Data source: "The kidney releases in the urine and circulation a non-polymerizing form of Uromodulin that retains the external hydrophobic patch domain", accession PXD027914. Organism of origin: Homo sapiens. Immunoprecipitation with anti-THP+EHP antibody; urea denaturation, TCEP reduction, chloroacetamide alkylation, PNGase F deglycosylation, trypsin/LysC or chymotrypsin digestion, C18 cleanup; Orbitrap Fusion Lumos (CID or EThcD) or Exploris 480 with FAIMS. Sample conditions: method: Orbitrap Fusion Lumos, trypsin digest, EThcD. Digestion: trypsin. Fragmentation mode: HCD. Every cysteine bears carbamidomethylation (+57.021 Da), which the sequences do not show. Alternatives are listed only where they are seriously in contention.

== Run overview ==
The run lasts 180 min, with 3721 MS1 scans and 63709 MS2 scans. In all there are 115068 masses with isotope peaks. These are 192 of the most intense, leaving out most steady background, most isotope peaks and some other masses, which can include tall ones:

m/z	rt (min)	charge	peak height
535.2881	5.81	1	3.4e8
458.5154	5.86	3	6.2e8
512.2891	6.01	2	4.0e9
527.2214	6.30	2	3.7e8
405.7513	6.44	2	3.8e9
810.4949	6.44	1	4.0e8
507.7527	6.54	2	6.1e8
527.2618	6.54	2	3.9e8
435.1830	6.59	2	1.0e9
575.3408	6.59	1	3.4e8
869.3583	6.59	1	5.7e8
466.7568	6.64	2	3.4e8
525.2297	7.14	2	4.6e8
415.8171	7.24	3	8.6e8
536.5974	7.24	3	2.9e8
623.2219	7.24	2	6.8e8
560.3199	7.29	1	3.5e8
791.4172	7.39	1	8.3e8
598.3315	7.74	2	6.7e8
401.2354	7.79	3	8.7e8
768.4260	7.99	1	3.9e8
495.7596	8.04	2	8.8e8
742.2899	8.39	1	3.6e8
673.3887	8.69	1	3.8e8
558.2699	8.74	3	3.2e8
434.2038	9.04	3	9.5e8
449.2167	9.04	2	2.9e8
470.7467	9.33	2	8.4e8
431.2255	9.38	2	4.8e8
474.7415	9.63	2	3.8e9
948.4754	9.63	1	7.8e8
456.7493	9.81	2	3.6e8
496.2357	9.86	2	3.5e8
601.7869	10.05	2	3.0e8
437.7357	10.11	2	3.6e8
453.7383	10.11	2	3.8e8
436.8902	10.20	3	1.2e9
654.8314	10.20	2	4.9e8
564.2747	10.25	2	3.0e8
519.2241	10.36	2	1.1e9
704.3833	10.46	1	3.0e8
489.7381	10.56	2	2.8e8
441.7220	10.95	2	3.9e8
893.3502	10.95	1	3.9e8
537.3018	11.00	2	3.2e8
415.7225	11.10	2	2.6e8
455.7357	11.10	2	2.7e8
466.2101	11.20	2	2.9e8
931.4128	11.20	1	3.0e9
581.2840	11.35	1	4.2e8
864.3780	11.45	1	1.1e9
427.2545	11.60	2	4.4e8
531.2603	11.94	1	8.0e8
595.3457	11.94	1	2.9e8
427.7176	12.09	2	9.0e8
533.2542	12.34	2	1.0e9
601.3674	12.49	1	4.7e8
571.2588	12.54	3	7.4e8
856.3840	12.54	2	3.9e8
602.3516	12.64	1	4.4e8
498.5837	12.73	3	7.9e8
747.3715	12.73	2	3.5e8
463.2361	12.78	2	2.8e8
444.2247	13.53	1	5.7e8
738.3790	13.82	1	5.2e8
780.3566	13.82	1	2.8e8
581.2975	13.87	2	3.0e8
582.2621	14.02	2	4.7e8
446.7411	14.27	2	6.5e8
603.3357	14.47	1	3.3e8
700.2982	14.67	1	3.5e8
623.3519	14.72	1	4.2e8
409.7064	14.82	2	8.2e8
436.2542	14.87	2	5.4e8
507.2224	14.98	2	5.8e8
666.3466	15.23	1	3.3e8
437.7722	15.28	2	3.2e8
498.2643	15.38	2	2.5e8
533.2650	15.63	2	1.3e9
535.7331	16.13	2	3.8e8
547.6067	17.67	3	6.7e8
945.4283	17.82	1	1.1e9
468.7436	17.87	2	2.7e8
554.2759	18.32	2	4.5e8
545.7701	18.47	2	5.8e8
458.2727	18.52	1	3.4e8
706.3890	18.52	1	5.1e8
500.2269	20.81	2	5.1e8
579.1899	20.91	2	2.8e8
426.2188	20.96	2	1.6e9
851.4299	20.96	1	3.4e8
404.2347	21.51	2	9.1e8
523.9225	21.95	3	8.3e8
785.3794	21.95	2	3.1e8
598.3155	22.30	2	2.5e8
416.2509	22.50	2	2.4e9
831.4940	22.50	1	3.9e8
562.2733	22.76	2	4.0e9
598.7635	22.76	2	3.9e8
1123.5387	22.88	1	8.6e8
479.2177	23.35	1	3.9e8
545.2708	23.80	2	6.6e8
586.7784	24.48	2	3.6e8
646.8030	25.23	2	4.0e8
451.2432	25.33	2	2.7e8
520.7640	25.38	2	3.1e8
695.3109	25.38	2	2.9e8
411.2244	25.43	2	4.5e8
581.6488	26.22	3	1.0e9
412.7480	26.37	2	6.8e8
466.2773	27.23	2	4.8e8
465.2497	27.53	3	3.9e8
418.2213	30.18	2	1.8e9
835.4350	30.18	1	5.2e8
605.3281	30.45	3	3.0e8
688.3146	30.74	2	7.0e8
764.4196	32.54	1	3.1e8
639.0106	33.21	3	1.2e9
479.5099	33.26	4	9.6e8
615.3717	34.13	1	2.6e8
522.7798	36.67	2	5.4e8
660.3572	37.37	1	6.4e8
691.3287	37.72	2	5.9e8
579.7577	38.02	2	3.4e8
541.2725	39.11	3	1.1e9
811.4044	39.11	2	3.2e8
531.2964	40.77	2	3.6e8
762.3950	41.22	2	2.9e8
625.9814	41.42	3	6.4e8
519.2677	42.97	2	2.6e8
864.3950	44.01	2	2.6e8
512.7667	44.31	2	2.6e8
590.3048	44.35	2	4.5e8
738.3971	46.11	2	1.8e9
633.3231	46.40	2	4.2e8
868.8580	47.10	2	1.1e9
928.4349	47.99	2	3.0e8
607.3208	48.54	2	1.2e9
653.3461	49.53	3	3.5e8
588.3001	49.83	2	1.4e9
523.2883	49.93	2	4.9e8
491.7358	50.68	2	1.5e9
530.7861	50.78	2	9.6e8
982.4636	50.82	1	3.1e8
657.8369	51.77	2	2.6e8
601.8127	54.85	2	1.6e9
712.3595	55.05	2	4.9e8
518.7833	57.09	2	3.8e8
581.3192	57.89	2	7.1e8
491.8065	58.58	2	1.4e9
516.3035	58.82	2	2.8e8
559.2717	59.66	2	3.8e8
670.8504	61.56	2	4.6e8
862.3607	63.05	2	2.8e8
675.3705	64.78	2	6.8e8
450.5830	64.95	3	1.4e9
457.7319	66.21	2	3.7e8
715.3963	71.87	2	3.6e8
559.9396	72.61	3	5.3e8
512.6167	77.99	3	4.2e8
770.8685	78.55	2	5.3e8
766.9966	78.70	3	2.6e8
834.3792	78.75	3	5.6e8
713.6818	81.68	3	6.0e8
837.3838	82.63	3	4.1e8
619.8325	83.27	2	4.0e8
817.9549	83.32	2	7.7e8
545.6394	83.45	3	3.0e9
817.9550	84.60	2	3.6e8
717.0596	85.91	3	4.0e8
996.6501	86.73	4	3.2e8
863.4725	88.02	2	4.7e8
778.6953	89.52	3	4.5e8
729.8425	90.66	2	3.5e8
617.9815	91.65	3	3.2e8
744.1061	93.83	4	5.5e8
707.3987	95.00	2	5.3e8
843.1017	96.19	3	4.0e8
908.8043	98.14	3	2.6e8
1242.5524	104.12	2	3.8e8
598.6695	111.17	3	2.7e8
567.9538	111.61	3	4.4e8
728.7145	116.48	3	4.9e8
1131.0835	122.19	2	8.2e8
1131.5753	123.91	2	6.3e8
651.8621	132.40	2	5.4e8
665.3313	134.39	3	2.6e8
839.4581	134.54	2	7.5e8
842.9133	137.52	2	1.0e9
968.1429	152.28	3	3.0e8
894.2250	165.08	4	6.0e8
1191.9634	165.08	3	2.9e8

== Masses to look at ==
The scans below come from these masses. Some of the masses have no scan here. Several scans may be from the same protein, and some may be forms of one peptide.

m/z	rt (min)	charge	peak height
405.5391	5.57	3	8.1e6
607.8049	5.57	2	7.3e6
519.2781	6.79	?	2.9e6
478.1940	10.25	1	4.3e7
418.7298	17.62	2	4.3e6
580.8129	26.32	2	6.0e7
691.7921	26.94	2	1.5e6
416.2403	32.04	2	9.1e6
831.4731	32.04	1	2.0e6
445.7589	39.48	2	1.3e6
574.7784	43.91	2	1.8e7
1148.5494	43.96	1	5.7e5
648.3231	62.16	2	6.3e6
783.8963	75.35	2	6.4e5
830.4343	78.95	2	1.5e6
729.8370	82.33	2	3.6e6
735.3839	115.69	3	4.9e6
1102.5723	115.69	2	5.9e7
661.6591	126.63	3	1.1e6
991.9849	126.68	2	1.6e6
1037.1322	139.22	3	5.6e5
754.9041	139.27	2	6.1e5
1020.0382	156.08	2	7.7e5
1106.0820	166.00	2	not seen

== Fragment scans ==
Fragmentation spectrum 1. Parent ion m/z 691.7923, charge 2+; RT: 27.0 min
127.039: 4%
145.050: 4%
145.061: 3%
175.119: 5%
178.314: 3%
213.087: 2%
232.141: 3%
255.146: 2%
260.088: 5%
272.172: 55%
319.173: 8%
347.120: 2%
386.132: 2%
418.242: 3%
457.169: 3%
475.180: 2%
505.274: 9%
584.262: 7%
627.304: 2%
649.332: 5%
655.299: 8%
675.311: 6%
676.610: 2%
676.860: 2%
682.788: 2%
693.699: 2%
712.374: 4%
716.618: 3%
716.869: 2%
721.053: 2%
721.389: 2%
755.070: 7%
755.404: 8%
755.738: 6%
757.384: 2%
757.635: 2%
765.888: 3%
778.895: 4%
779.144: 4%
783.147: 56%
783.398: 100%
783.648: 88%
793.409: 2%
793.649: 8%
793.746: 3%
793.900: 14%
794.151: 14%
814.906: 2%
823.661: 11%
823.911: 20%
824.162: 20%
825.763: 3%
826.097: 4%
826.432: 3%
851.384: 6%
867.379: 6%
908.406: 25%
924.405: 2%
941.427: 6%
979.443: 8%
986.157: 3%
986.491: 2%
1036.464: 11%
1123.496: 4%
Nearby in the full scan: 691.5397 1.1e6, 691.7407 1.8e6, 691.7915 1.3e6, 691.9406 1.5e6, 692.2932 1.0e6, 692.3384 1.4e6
Best match: SGDSGAGCWSVSGR
Chance of being right: 99%
Alternative assignments: none
From: Tripeptidyl-peptidase 1 (TPP1, O14773)
Fragment assignments: 145.061: b2, 175.119: y1, 232.141: y2, 260.088: b3, 319.173: y3, 347.120: b4, 386.132: b5-H2O, 418.242: y4, 457.169: b6-H2O, 475.180: b6, 505.274: y5, 682.788: prec-H2O 2+, 851.384: y7, 908.406: y8, 979.443: y9, 1036.464: y10, 1123.496: y11

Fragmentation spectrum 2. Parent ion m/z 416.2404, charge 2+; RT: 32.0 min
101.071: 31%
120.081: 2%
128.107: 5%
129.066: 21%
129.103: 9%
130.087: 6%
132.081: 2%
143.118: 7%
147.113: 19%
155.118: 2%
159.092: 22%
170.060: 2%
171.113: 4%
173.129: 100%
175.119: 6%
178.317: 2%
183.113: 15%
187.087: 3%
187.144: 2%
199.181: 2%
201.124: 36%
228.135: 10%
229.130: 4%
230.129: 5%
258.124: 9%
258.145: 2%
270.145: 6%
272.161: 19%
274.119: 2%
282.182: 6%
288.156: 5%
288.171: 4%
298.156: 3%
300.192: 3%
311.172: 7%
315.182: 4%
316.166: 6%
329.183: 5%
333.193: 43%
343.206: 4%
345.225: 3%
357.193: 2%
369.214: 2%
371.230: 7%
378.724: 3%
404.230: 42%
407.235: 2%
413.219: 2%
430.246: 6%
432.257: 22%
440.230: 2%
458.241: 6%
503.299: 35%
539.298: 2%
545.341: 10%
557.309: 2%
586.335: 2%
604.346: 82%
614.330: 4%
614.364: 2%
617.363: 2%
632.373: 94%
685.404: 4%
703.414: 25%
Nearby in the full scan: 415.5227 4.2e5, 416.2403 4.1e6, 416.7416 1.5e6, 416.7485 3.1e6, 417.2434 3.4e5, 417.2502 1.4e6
Best match: GAVTVAWK
Chance of being right: 99%
Alternative assignments: none
From: Immunoglobulin lambda-1 light chain (P0DOX8) (or a close relative)
Fragment assignments: 101.071: a2, 129.066: b2, 129.103: y1-H2O, 130.087: y1-NH3, 143.118: AV-CO internal, 147.113: y1, 159.092: imm. W, 171.113: AV internal, 173.129: VT-CO internal, 183.113: VT-H2O internal, 201.124: VT internal, 228.135: b3, 230.129: AW-CO internal, 258.124: AW internal, 272.161: AVT internal, 282.182: VTV-H2O internal, 300.192: VTV internal, 311.172: b4-H2O, 315.182: y2-H2O, 316.166: y2-NH3, 329.183: b4, 333.193: y2, 343.206: y6-H2O 2+, 357.193: VAW internal, 371.230: AVTV internal, 378.724: y7-H2O 2+, 404.230: y3, 407.235: prec-H2O 2+, 458.241: TVAW internal, 503.299: y4, 586.335: y5-H2O, 604.346: y5, 685.404: y6-H2O, 703.414: y6

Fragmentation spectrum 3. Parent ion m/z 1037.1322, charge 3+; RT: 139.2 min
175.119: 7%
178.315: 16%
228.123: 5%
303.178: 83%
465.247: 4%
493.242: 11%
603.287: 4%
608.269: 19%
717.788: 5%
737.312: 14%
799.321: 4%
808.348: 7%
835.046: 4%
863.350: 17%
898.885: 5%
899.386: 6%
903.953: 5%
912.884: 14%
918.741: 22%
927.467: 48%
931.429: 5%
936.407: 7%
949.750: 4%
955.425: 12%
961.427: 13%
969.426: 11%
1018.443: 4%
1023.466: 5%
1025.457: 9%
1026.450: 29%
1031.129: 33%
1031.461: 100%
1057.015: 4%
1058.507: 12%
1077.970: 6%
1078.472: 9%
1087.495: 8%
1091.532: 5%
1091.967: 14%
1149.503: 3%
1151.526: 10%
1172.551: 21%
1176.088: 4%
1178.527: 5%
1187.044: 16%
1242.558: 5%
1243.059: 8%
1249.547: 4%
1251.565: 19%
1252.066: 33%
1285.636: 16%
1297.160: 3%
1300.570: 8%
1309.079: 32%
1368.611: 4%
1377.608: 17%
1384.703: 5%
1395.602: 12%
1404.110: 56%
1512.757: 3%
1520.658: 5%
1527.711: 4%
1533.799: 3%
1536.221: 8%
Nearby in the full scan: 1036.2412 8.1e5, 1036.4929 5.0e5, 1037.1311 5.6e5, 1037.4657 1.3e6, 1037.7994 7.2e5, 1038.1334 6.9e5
Best match: unassigned

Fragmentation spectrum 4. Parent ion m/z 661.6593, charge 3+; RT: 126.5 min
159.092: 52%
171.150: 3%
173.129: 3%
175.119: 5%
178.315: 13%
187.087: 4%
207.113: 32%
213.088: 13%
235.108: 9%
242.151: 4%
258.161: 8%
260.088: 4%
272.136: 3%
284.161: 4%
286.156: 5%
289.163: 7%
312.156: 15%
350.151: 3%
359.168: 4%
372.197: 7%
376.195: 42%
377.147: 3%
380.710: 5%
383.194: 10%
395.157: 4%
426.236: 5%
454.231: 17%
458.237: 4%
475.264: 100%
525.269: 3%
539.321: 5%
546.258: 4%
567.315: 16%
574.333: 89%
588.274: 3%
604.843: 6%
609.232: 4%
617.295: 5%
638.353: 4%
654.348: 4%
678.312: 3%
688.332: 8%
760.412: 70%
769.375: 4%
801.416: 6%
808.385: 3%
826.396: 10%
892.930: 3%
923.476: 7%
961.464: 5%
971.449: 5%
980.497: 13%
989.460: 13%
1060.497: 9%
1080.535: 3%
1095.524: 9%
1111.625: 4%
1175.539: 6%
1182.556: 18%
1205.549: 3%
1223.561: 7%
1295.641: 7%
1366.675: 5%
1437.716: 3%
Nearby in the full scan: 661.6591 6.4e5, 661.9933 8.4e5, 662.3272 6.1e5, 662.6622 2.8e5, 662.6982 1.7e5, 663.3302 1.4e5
Best match: AYPDVAALSDGYWVVSNR
Chance of being right: 99%
Alternative assignments: none
From: Tripeptidyl-peptidase 1 (TPP1, O14773)
Fragment assignments: 159.092: imm. W, 175.119: y1, 207.113: a2, 213.088: PD internal, 235.108: b2, 242.151: VAA internal, 258.161: WV-CO internal, 260.088: SDG internal, 272.136: y2-NH3, 286.156: WV internal, 289.163: y2, 312.156: PDV internal, 350.151: YW internal, 359.168: y3-NH3, 372.197: y6-NH3 2+, 376.195: y3, 380.710: y6 2+, 383.194: PDVA internal, 454.231: PDVAA internal, 458.237: y4-NH3, 475.264: y4, 546.258: b5, 567.315: PDVAAL internal, 574.333: y5, 617.295: b6, 688.332: b7, 760.412: y6, 801.416: b8, 923.476: y7, 980.497: y8, 1060.497: b11, 1095.524: y9, 1182.556: y10, 1205.549: b12-H2O, 1223.561: b12, 1295.641: y11, 1366.675: y12, 1437.716: y13

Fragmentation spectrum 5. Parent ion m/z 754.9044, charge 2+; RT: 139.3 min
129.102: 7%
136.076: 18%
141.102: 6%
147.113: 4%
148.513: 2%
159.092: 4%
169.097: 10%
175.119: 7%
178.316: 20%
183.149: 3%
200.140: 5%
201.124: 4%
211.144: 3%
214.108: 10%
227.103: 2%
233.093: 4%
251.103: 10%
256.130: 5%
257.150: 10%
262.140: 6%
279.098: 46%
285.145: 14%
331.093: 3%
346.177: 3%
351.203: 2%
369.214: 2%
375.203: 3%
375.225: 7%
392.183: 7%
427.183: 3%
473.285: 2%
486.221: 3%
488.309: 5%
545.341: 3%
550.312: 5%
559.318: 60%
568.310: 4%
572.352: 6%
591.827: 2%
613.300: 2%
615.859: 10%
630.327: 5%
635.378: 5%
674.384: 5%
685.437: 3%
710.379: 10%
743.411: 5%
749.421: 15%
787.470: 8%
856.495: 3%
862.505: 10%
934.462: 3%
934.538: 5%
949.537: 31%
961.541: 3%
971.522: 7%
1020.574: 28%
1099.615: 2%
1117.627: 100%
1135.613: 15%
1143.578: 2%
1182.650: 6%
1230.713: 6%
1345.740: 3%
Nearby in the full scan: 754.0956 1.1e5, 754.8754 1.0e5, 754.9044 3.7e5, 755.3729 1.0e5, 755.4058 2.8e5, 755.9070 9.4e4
Best match: YDLPASINFILN[Deamidated]K
Chance of being right: 99%
Alternative assignments: none
From: Lysosomal acid lipase/cholesteryl ester hydrolase (LIPA, P38571)
Fragment assignments: 129.102: y1-H2O, 136.076: imm. Y, 141.102: PA-CO internal, 147.113: y1, 169.097: PA internal, 183.149: LP-CO internal, 201.124: SI internal, 211.144: LP internal, 251.103: a2, 256.130: PAS internal, 262.140: y2, 279.098: b2, 369.214: LPAS internal, 375.203: INF internal, 375.225: y3, 392.183: b3, 488.309: y4, 550.312: y10-H2O 2+, 559.318: y10 2+, 615.859: y11 2+, 630.327: PASINF internal, 635.378: y5, 749.421: y6, 862.505: y7, 949.537: y8, 1020.574: y9, 1099.615: y10-H2O, 1117.627: y10, 1230.713: y11, 1345.740: y12

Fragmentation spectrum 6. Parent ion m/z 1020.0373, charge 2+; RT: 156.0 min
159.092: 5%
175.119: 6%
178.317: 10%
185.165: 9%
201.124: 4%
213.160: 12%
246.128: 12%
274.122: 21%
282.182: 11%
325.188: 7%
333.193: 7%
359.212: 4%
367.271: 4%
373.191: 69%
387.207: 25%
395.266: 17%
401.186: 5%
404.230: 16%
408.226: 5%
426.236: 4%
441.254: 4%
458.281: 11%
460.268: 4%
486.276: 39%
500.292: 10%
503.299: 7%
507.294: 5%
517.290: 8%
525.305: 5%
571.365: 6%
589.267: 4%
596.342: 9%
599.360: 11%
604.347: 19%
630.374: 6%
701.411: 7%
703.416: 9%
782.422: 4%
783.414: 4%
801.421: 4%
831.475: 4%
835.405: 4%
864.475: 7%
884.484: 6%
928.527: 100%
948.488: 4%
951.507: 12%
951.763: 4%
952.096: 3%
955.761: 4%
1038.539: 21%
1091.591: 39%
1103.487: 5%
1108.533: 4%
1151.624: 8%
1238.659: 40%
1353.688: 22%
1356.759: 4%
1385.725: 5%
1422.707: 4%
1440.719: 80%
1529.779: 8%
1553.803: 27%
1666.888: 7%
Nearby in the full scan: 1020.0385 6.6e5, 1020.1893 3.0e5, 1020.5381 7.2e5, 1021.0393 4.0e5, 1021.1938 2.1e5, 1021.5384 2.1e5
Compared with scan 2, this peptide measures about 1207.59 Da heavier. Shared peaks include scan 2's y2, y3, y4, y5 and y6.
Best match: LVCLISDFYPGAVTVAWK
Chance of being right: 99%
Alternative assignments: none
From: Immunoglobulin lambda-1 light chain (P0DOX8) (or a close relative)
Fragment assignments: 159.092: imm. W, 185.165: a2, 201.124: IS internal, 213.160: b2, 246.128: CL-CO internal, 274.122: CL internal, 325.188: PGAV internal, 333.193: y2, 373.191: b3, 387.207: y3-NH3, 404.230: y3, 426.236: PGAVT internal, 458.281: a4, 486.276: b4, 503.299: y4, 525.305: PGAVTV internal, 571.365: a5, 599.360: b5, 604.347: y5, 703.416: y6, 783.414: b7-H2O, 801.421: b7, 831.475: y8, 928.527: y9, 948.488: b8, 1091.591: y10, 1238.659: y11, 1353.688: y12, 1422.707: y13-H2O, 1440.719: y13, 1553.803: y14, 1666.888: y15

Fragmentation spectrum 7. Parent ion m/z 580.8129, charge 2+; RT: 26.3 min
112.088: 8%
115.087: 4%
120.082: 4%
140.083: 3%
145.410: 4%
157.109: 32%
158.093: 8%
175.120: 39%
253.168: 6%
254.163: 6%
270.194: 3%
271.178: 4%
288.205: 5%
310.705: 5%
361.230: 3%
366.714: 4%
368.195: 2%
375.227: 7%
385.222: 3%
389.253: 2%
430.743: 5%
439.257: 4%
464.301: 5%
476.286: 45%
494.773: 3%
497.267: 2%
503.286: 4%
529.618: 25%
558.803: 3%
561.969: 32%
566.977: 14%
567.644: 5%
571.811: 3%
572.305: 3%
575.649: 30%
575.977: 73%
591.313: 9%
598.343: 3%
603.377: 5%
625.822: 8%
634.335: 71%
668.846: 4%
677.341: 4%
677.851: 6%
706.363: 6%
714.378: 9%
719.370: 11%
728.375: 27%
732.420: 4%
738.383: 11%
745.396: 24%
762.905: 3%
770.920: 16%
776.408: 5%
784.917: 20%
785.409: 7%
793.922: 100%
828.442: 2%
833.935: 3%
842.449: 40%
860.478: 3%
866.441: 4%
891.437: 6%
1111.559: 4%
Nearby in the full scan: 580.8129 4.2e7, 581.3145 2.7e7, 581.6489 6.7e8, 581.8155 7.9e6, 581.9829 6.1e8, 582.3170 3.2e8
Best match: not identified

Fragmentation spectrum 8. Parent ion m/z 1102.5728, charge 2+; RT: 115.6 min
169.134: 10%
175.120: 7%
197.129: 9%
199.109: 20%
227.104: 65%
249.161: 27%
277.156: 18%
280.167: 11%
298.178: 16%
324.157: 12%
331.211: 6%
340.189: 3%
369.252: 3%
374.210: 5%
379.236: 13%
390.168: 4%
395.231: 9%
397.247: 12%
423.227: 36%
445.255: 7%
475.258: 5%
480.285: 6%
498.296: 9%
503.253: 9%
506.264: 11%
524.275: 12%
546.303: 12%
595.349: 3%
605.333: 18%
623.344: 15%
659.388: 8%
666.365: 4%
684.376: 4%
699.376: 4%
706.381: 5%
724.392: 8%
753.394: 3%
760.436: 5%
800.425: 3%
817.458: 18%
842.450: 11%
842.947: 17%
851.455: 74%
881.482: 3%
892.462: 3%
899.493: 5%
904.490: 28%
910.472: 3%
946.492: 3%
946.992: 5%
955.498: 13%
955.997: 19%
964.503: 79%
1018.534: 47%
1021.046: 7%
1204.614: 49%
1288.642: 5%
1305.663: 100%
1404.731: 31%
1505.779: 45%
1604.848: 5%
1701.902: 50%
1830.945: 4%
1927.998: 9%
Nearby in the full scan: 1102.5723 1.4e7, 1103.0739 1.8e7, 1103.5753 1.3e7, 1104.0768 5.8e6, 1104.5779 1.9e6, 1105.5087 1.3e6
Best match: YLPEPVTVTWNSGTLTNGVR
Chance of being right: 99%
Alternative assignments: none
Fragment assignments: 169.134: PV-CO internal, 175.120: y1, 197.129: PV internal, 199.109: PE-CO internal, 227.104: PE internal, 249.161: a2, 277.156: b2, 280.167: PVT-H2O internal, 298.178: PVT internal, 324.157: PEP internal, 331.211: y3, 340.189: LPE internal, 374.210: b3, 397.247: PVTV internal, 423.227: PEPV internal, 445.255: y4, 475.258: a4, 498.296: PVTVT internal, 503.253: b4, 524.275: PEPVT internal, 546.303: y5, 623.344: PEPVTV internal, 659.388: y6, 684.376: PVTVTW internal, 699.376: b6, 753.394: y14 2+, 760.436: y7, 800.425: b7, 817.458: y8, 842.450: y16-H2O 2+, 842.947: y16-NH3 2+, 851.455: y16 2+, 881.482: b8-H2O, 899.493: b8, 904.490: y9, 955.498: y18-H2O 2+, 955.997: y18-NH3 2+, 964.503: y18 2+, 1018.534: y10, 1021.046: y19 2+, 1204.614: y11, 1288.642: y12-NH3, 1305.663: y12, 1404.731: y13, 1505.779: y14, 1604.848: y15, 1701.902: y16, 1830.945: y17, 1927.998: y18

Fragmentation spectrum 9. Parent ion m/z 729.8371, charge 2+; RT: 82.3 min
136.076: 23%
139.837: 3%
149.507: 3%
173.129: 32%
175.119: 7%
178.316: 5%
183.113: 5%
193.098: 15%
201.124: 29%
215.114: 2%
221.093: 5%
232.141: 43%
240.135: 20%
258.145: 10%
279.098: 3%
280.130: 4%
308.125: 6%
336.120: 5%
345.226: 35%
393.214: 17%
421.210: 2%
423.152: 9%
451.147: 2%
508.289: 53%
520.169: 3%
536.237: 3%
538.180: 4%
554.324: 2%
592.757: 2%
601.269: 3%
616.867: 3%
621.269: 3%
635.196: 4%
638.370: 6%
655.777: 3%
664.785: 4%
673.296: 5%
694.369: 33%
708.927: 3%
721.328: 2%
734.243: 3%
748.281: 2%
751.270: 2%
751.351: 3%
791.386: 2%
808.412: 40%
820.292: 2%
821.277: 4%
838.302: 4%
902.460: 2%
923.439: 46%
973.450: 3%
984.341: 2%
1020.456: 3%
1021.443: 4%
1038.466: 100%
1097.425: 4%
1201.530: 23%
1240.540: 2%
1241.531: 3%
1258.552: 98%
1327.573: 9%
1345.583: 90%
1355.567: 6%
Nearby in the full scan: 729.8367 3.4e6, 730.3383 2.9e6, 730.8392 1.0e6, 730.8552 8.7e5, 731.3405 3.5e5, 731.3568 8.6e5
Best match: ISGYDDNWYLGR
Chance of being right: 99%
Alternative assignments: none
From: Nectin-2 (NECTIN2, Q92692)
Fragment assignments: 136.076: imm. Y, 173.129: a2, 175.119: y1, 183.113: b2-H2O, 193.098: GY-CO internal, 201.124: b2, 215.114: y2-NH3, 221.093: GY internal, 232.141: y2, 240.135: b3-H2O, 258.145: b3, 279.098: YD internal, 308.125: SGY internal, 336.120: GYD internal, 345.226: y3, 393.214: a4, 421.210: b4, 423.152: SGYD internal, 451.147: GYDD internal, 508.289: y4, 536.237: b5, 592.757: y9-NH3 2+, 601.269: y9 2+, 621.269: y10-NH3 2+, 664.785: y11-NH3 2+, 673.296: y11 2+, 694.369: y5, 721.328: prec-NH3 2+, 748.281: b7-NH3, 791.386: y6-NH3, 808.412: y6, 923.439: y7, 1020.456: y8-H2O, 1021.443: y8-NH3, 1038.466: y8, 1097.425: b9-NH3, 1201.530: y9, 1240.540: y10-H2O, 1241.531: y10-NH3, 1258.552: y10, 1327.573: y11-H2O, 1345.583: y11

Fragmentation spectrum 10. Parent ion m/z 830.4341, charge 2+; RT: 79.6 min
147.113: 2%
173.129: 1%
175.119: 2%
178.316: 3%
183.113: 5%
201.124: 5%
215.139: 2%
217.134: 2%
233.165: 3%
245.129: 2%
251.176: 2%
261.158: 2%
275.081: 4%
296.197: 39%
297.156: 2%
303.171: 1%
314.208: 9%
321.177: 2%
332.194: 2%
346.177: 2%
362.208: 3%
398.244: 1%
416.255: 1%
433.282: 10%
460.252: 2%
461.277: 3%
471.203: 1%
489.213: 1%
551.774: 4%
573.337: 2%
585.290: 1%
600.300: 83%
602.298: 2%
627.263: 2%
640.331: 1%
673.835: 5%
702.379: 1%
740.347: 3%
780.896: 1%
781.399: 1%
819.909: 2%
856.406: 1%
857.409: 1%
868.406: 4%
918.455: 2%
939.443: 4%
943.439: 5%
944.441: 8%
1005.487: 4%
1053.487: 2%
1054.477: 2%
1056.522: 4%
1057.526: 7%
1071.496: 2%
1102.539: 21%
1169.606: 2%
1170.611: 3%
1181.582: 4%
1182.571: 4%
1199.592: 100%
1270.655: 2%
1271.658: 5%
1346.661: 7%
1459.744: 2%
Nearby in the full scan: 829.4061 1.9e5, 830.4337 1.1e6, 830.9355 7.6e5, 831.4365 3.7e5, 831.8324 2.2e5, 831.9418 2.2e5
Best match: VTLFPPSSEELQANK
Chance of being right: 99%
Alternative assignments: none
From: Immunoglobulin lambda-1 light chain (P0DOX8) (or a close relative)
Fragment assignments: 147.113: y1, 173.129: a2, 183.113: b2-H2O, 201.124: b2, 215.139: TL internal, 217.134: FP-CO internal, 245.129: FP internal, 261.158: y2, 296.197: b3-H2O, 314.208: b3, 332.194: y3, 362.208: TLF internal, 433.282: a4, 460.252: y4, 461.277: b4, 551.774: y10 2+, 573.337: y5, 600.300: y11 2+, 627.263: PPSSEE internal, 673.835: y12 2+, 702.379: y6, 780.896: y14 2+, 781.399: y14 2+ isotope, 918.455: y8, 1005.487: y9, 1102.539: y10, 1181.582: y11-H2O, 1182.571: y11-NH3, 1199.592: y11, 1346.661: y12, 1459.744: y13

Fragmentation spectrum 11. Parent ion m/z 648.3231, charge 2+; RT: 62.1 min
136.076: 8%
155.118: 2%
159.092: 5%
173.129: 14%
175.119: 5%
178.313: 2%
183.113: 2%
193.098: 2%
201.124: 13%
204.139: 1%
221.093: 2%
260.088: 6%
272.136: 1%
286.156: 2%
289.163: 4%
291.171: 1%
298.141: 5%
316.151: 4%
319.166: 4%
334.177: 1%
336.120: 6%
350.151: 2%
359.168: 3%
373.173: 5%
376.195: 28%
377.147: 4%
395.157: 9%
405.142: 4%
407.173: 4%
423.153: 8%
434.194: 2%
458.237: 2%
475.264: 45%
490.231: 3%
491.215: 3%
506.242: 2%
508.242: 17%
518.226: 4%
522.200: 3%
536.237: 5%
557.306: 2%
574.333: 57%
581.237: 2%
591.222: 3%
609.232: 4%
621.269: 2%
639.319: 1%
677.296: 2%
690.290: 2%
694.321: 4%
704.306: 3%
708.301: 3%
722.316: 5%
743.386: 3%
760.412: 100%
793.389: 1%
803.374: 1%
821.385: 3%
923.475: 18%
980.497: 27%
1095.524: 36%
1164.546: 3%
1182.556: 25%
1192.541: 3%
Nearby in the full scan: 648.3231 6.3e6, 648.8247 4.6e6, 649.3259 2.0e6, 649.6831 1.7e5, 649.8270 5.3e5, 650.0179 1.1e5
Relative to scan 4, the neutral mass is about 687.32 Da lighter. Recurring here: scan 4's y3, y4, y5, y6, y7, y8, y9 and y10. Moved by the same mass: scan 4's b11 to 373.173 (b4 here), b12 to 536.237 (b5 here).
Best match: LSDGYWVVSNR
Chance of being right: 99%
Alternative assignments: none
From: Tripeptidyl-peptidase 1 (TPP1, O14773)
Fragment assignments: 136.076: imm. Y, 159.092: imm. W, 173.129: a2, 175.119: y1, 183.113: b2-H2O, 193.098: GY-CO internal, 201.124: b2, 221.093: GY internal, 260.088: SDG internal, 272.136: y2-NH3, 286.156: WV internal, 289.163: y2, 298.141: b3-H2O, 316.151: b3, 336.120: DGY internal, 350.151: YW internal, 359.168: y3-NH3, 373.173: b4, 376.195: y3, 407.173: GYW internal, 423.153: SDGY internal, 458.237: y4-NH3, 475.264: y4, 506.242: GYWV internal, 508.242: a5, 518.226: b5-H2O, 522.200: DGYW internal, 536.237: b5, 557.306: y5-NH3, 574.333: y5, 639.319: prec-H2O 2+, 694.321: a6, 704.306: b6-H2O, 722.316: b6, 743.386: y6-NH3, 760.412: y6, 793.389: a7, 803.374: b7-H2O, 821.385: b7, 923.475: y7, 980.497: y8, 1095.524: y9, 1164.546: y10-H2O, 1182.556: y10

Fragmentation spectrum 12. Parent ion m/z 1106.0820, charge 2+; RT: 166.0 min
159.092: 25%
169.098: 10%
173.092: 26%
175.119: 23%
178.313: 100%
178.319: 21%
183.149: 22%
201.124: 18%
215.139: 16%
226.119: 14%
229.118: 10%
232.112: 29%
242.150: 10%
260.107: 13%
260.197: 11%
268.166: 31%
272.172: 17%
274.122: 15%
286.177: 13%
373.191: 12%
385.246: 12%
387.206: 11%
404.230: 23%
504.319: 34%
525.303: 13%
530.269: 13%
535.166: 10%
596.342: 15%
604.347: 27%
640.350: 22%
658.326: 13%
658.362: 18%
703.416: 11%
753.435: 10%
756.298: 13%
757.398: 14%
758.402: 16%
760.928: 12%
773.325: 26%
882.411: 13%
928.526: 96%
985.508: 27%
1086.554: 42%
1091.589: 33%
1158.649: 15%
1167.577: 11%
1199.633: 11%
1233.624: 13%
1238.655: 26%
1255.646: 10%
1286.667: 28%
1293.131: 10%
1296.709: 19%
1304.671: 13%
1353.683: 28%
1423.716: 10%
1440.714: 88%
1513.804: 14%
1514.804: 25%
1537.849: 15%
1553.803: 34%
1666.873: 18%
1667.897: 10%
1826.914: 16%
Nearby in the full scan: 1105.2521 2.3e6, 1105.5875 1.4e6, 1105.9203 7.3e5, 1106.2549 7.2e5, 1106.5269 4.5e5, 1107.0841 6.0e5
Relative to scan 6, this peptide measures about 172.09 Da heavier. Recurring here: that scan's y6, y9, y10, y11, y12, y13, y14 and y15. Shifted by that mass: scan 6's b2 to 385.246 (b4 here), b4 to 658.362 (b6 here).
Best match: ATLVCLISDFYPGAVTVAWK
Chance of being right: 99%
Alternative assignments: none
From: Immunoglobulin lambda-1 light chain (P0DOX8) (or a close relative)
Fragment assignments: 159.092: imm. W, 173.092: b2, 201.124: IS internal, 215.139: TL internal, 226.119: PGA internal, 232.112: VC-CO internal, 260.107: VC internal, 268.166: b3-H2O, 274.122: CL internal, 286.177: b3, 373.191: LVC internal, 385.246: b4, 387.206: y3-NH3, 404.230: y3, 525.303: PGAVTV internal, 604.347: y5, 640.350: b6-H2O, 658.362: b6, 703.416: y6, 753.435: b7-H2O, 928.526: y9, 1091.589: y10, 1238.655: y11, 1353.683: y12, 1440.714: y13, 1553.803: y14, 1666.873: y15, 1826.914: y16

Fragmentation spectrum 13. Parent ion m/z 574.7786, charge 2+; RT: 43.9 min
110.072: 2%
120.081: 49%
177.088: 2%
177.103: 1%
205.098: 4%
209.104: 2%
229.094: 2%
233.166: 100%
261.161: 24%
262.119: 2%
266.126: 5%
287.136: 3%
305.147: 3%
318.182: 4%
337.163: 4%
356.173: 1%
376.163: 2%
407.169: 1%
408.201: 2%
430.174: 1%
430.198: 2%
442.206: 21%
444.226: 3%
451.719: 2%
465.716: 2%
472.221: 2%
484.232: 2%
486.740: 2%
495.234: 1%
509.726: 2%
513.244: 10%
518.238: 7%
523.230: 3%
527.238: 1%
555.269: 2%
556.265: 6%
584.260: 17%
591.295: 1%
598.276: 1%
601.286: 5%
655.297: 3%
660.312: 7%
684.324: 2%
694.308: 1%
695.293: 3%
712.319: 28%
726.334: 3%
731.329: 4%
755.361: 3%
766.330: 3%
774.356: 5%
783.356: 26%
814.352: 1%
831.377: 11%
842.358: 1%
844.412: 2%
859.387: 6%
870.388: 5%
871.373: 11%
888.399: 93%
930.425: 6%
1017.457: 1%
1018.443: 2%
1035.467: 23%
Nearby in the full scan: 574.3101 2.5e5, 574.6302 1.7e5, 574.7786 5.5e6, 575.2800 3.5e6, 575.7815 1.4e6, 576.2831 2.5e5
Best match: LFGGNFAHQAS
Chance of being right: 99%
Alternative assignments: none
From: Tripeptidyl-peptidase 1 (TPP1, O14773)
Fragment assignments: 110.072: imm. H, 120.081: imm. F, 177.088: y2, 177.103: FG-CO internal, 205.098: FG internal, 209.104: AH internal, 229.094: GGN internal, 233.166: a2, 261.161: b2, 262.119: NF internal, 266.126: HQ internal, 287.136: y3-H2O, 305.147: y3, 318.182: b3, 337.163: AHQ internal, 356.173: FAH internal, 376.163: FGGN internal, 408.201: AHQA internal, 442.206: y4, 472.221: b5-NH3, 484.232: FAHQ internal, 486.740: b9 2+, 495.234: y5-H2O, 509.726: y10-NH3 2+, 513.244: y5, 518.238: y10 2+, 660.312: y6, 774.356: y7, 814.352: y8-NH3, 831.377: y8, 844.412: b8, 870.388: y9-H2O, 871.373: y9-NH3, 888.399: y9, 1017.457: y10-H2O, 1018.443: y10-NH3, 1035.467: y10

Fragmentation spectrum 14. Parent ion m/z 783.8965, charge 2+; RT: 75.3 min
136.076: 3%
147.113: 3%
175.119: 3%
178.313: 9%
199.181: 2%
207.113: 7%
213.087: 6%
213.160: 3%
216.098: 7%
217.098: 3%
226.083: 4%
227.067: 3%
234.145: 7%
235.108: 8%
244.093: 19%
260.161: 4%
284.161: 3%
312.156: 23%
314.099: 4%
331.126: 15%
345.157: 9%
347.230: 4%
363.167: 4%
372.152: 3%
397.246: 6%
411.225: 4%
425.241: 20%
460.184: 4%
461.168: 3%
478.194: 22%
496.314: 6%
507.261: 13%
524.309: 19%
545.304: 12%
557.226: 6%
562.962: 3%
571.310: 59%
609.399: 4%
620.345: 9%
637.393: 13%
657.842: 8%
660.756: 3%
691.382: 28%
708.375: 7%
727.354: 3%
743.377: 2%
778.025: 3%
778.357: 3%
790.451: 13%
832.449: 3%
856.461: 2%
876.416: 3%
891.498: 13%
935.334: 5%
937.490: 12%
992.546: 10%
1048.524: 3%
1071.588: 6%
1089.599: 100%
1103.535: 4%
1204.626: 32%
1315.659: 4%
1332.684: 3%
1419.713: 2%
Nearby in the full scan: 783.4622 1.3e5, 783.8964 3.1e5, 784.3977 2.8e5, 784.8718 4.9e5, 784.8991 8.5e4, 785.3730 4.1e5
Best match: FSQDPTTVALCISK
Chance of being right: 99%
Alternative assignments: none
From: Nectin-2 (NECTIN2, Q92692)
Fragment assignments: 147.113: y1, 207.113: a2, 213.087: DP internal, 216.098: SQ internal, 217.098: b2-H2O, 234.145: y2, 235.108: b2, 244.093: QD internal, 331.126: SQD internal, 345.157: b3-H2O, 347.230: y3, 363.167: b3, 460.184: b4-H2O, 461.168: b4-NH3, 478.194: b4, 507.261: y4, 545.304: y10 2+, 620.345: y5, 657.842: y12-H2O 2+, 691.382: y6, 790.451: y7, 876.416: b8, 891.498: y8, 992.546: y9, 1071.588: y10-H2O, 1089.599: y10, 1204.626: y11, 1332.684: y12, 1419.713: y13

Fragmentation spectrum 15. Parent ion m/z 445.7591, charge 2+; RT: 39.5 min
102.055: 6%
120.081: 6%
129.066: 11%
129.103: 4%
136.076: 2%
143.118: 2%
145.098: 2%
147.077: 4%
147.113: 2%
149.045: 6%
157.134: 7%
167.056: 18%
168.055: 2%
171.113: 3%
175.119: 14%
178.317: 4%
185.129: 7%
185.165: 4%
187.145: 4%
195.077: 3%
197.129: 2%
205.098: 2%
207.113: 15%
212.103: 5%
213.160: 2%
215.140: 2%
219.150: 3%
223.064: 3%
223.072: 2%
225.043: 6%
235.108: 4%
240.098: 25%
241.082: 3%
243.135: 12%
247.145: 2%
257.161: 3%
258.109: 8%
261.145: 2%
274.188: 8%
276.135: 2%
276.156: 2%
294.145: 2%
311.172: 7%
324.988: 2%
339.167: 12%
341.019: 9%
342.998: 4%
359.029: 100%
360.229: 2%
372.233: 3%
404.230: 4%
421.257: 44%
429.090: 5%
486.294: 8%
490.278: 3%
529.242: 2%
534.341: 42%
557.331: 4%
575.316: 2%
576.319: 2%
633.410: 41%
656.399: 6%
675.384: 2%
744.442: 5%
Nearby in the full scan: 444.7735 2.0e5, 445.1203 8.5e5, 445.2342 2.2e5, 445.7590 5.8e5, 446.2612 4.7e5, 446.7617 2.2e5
Best match: EQVIFVR
Chance of being right: 99%
Alternative assignments: none
From: Nectin-2 (NECTIN2, Q92692)
Fragment assignments: 102.055: a1, 120.081: imm. F, 175.119: y1, 185.165: VI-CO internal, 213.160: VI internal, 219.150: FV-CO internal, 240.098: b2-H2O, 241.082: b2-NH3, 247.145: FV internal, 257.161: y2-NH3, 258.109: b2, 274.188: y2, 339.167: b3-H2O, 360.229: VIF internal, 404.230: y3-NH3, 421.257: y3, 534.341: y4, 633.410: y5, 744.442: y6-NH3

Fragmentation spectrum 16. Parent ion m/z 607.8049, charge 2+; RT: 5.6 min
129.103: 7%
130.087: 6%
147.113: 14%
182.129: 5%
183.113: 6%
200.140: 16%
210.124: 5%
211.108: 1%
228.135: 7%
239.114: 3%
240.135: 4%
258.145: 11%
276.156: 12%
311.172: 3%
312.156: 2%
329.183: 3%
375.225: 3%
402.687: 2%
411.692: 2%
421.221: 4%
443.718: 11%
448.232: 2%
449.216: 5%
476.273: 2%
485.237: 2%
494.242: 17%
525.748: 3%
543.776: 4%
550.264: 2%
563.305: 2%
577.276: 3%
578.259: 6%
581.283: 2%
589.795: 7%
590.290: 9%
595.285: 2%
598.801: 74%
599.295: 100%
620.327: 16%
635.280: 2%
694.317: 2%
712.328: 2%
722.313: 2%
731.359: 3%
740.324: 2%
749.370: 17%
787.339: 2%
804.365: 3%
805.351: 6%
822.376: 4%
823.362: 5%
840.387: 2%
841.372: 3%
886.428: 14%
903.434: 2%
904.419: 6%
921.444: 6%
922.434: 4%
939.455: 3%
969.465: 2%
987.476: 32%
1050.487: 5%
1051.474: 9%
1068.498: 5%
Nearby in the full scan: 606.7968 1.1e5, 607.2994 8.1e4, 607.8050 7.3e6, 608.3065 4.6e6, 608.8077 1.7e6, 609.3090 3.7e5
Best match: QVTHEGSTVEK
Chance of being right: 99%
Alternative assignments: none
From: Immunoglobulin lambda-1 light chain (P0DOX8) (or a close relative)
Fragment assignments: 129.103: y1-H2O, 130.087: y1-NH3, 147.113: y1, 200.140: a2, 210.124: b2-H2O, 211.108: b2-NH3, 228.135: b2, 239.114: TH internal, 258.145: y2-H2O, 276.156: y2, 311.172: b3-H2O, 312.156: b3-NH3, 329.183: b3, 375.225: y3, 411.692: b8-H2O 2+, 443.718: y8 2+, 448.232: b4-H2O, 449.216: b4-NH3, 476.273: y4, 485.237: y9-H2O 2+, 494.242: y9 2+, 525.748: b10-H2O 2+, 543.776: y10 2+, 563.305: y5, 577.276: b5-H2O, 578.259: b5-NH3, 595.285: b5, 598.801: prec-H2O 2+, 599.295: prec-NH3 2+, 620.327: y6, 635.280: b6-NH3, 722.313: b7-NH3, 731.359: y7-H2O, 749.370: y7, 822.376: b8-H2O, 823.362: b8-NH3, 840.387: b8, 886.428: y8, 921.444: b9-H2O, 922.434: b9-NH3, 939.455: b9, 969.465: y9-H2O, 987.476: y9, 1050.487: b10-H2O, 1051.474: b10-NH3, 1068.498: b10

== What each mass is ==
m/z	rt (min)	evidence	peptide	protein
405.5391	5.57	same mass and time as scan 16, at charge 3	QVTHEGSTVEK	Immunoglobulin lambda-1 light chain (P0DOX8) (or a close relative)
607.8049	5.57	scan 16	QVTHEGSTVEK	Immunoglobulin lambda-1 light chain (P0DOX8) (or a close relative)
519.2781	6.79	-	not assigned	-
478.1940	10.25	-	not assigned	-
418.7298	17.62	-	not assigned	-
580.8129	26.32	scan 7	not assigned	-
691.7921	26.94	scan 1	SGDSGAGCWSVSGR	TPP1
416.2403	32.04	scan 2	GAVTVAWK	Immunoglobulin lambda-1 light chain (P0DOX8) (or a close relative)
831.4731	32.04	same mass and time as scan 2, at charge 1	GAVTVAWK	Immunoglobulin lambda-1 light chain (P0DOX8) (or a close relative)
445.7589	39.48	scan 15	EQVIFVR	NECTIN2
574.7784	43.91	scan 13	LFGGNFAHQAS	TPP1
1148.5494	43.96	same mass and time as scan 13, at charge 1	LFGGNFAHQAS	TPP1
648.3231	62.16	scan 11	LSDGYWVVSNR	TPP1
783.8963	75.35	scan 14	FSQDPTTVALCISK	NECTIN2
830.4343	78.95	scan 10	VTLFPPSSEELQANK	Immunoglobulin lambda-1 light chain (P0DOX8) (or a close relative)
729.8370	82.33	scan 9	ISGYDDNWYLGR	NECTIN2
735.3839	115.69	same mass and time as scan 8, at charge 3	YLPEPVTVTWNSGTLTNGVR	-
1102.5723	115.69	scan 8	YLPEPVTVTWNSGTLTNGVR	-
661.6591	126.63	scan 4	AYPDVAALSDGYWVVSNR	TPP1
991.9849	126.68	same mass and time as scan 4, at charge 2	AYPDVAALSDGYWVVSNR	TPP1
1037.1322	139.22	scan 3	not assigned	-
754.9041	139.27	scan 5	YDLPASINFILN[Deamidated]K	LIPA
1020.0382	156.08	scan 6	LVCLISDFYPGAVTVAWK	Immunoglobulin lambda-1 light chain (P0DOX8) (or a close relative)
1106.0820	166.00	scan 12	ATLVCLISDFYPGAVTVAWK	Immunoglobulin lambda-1 light chain (P0DOX8) (or a close relative)

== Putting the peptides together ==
- Scans 1, 4, 11 and 13: 4 peptides of Tripeptidyl-peptidase 1 (TPP1, O14773). These scans cover residues 246-256, 358-371 and 448-465 of its 563 residues.
- Scans 2, 6, 10, 12 and 16: 5 peptides of Immunoglobulin lambda-1 light chain (P0DOX8). These scans cover residues 119-153 and 198-208 of its 216 residues. Each could also come from a close relative.
- Scans 9, 14 and 15: 3 peptides of Nectin-2 (NECTIN2, Q92692). These scans cover residues 173-186, 265-276 and 341-347 of its 538 residues.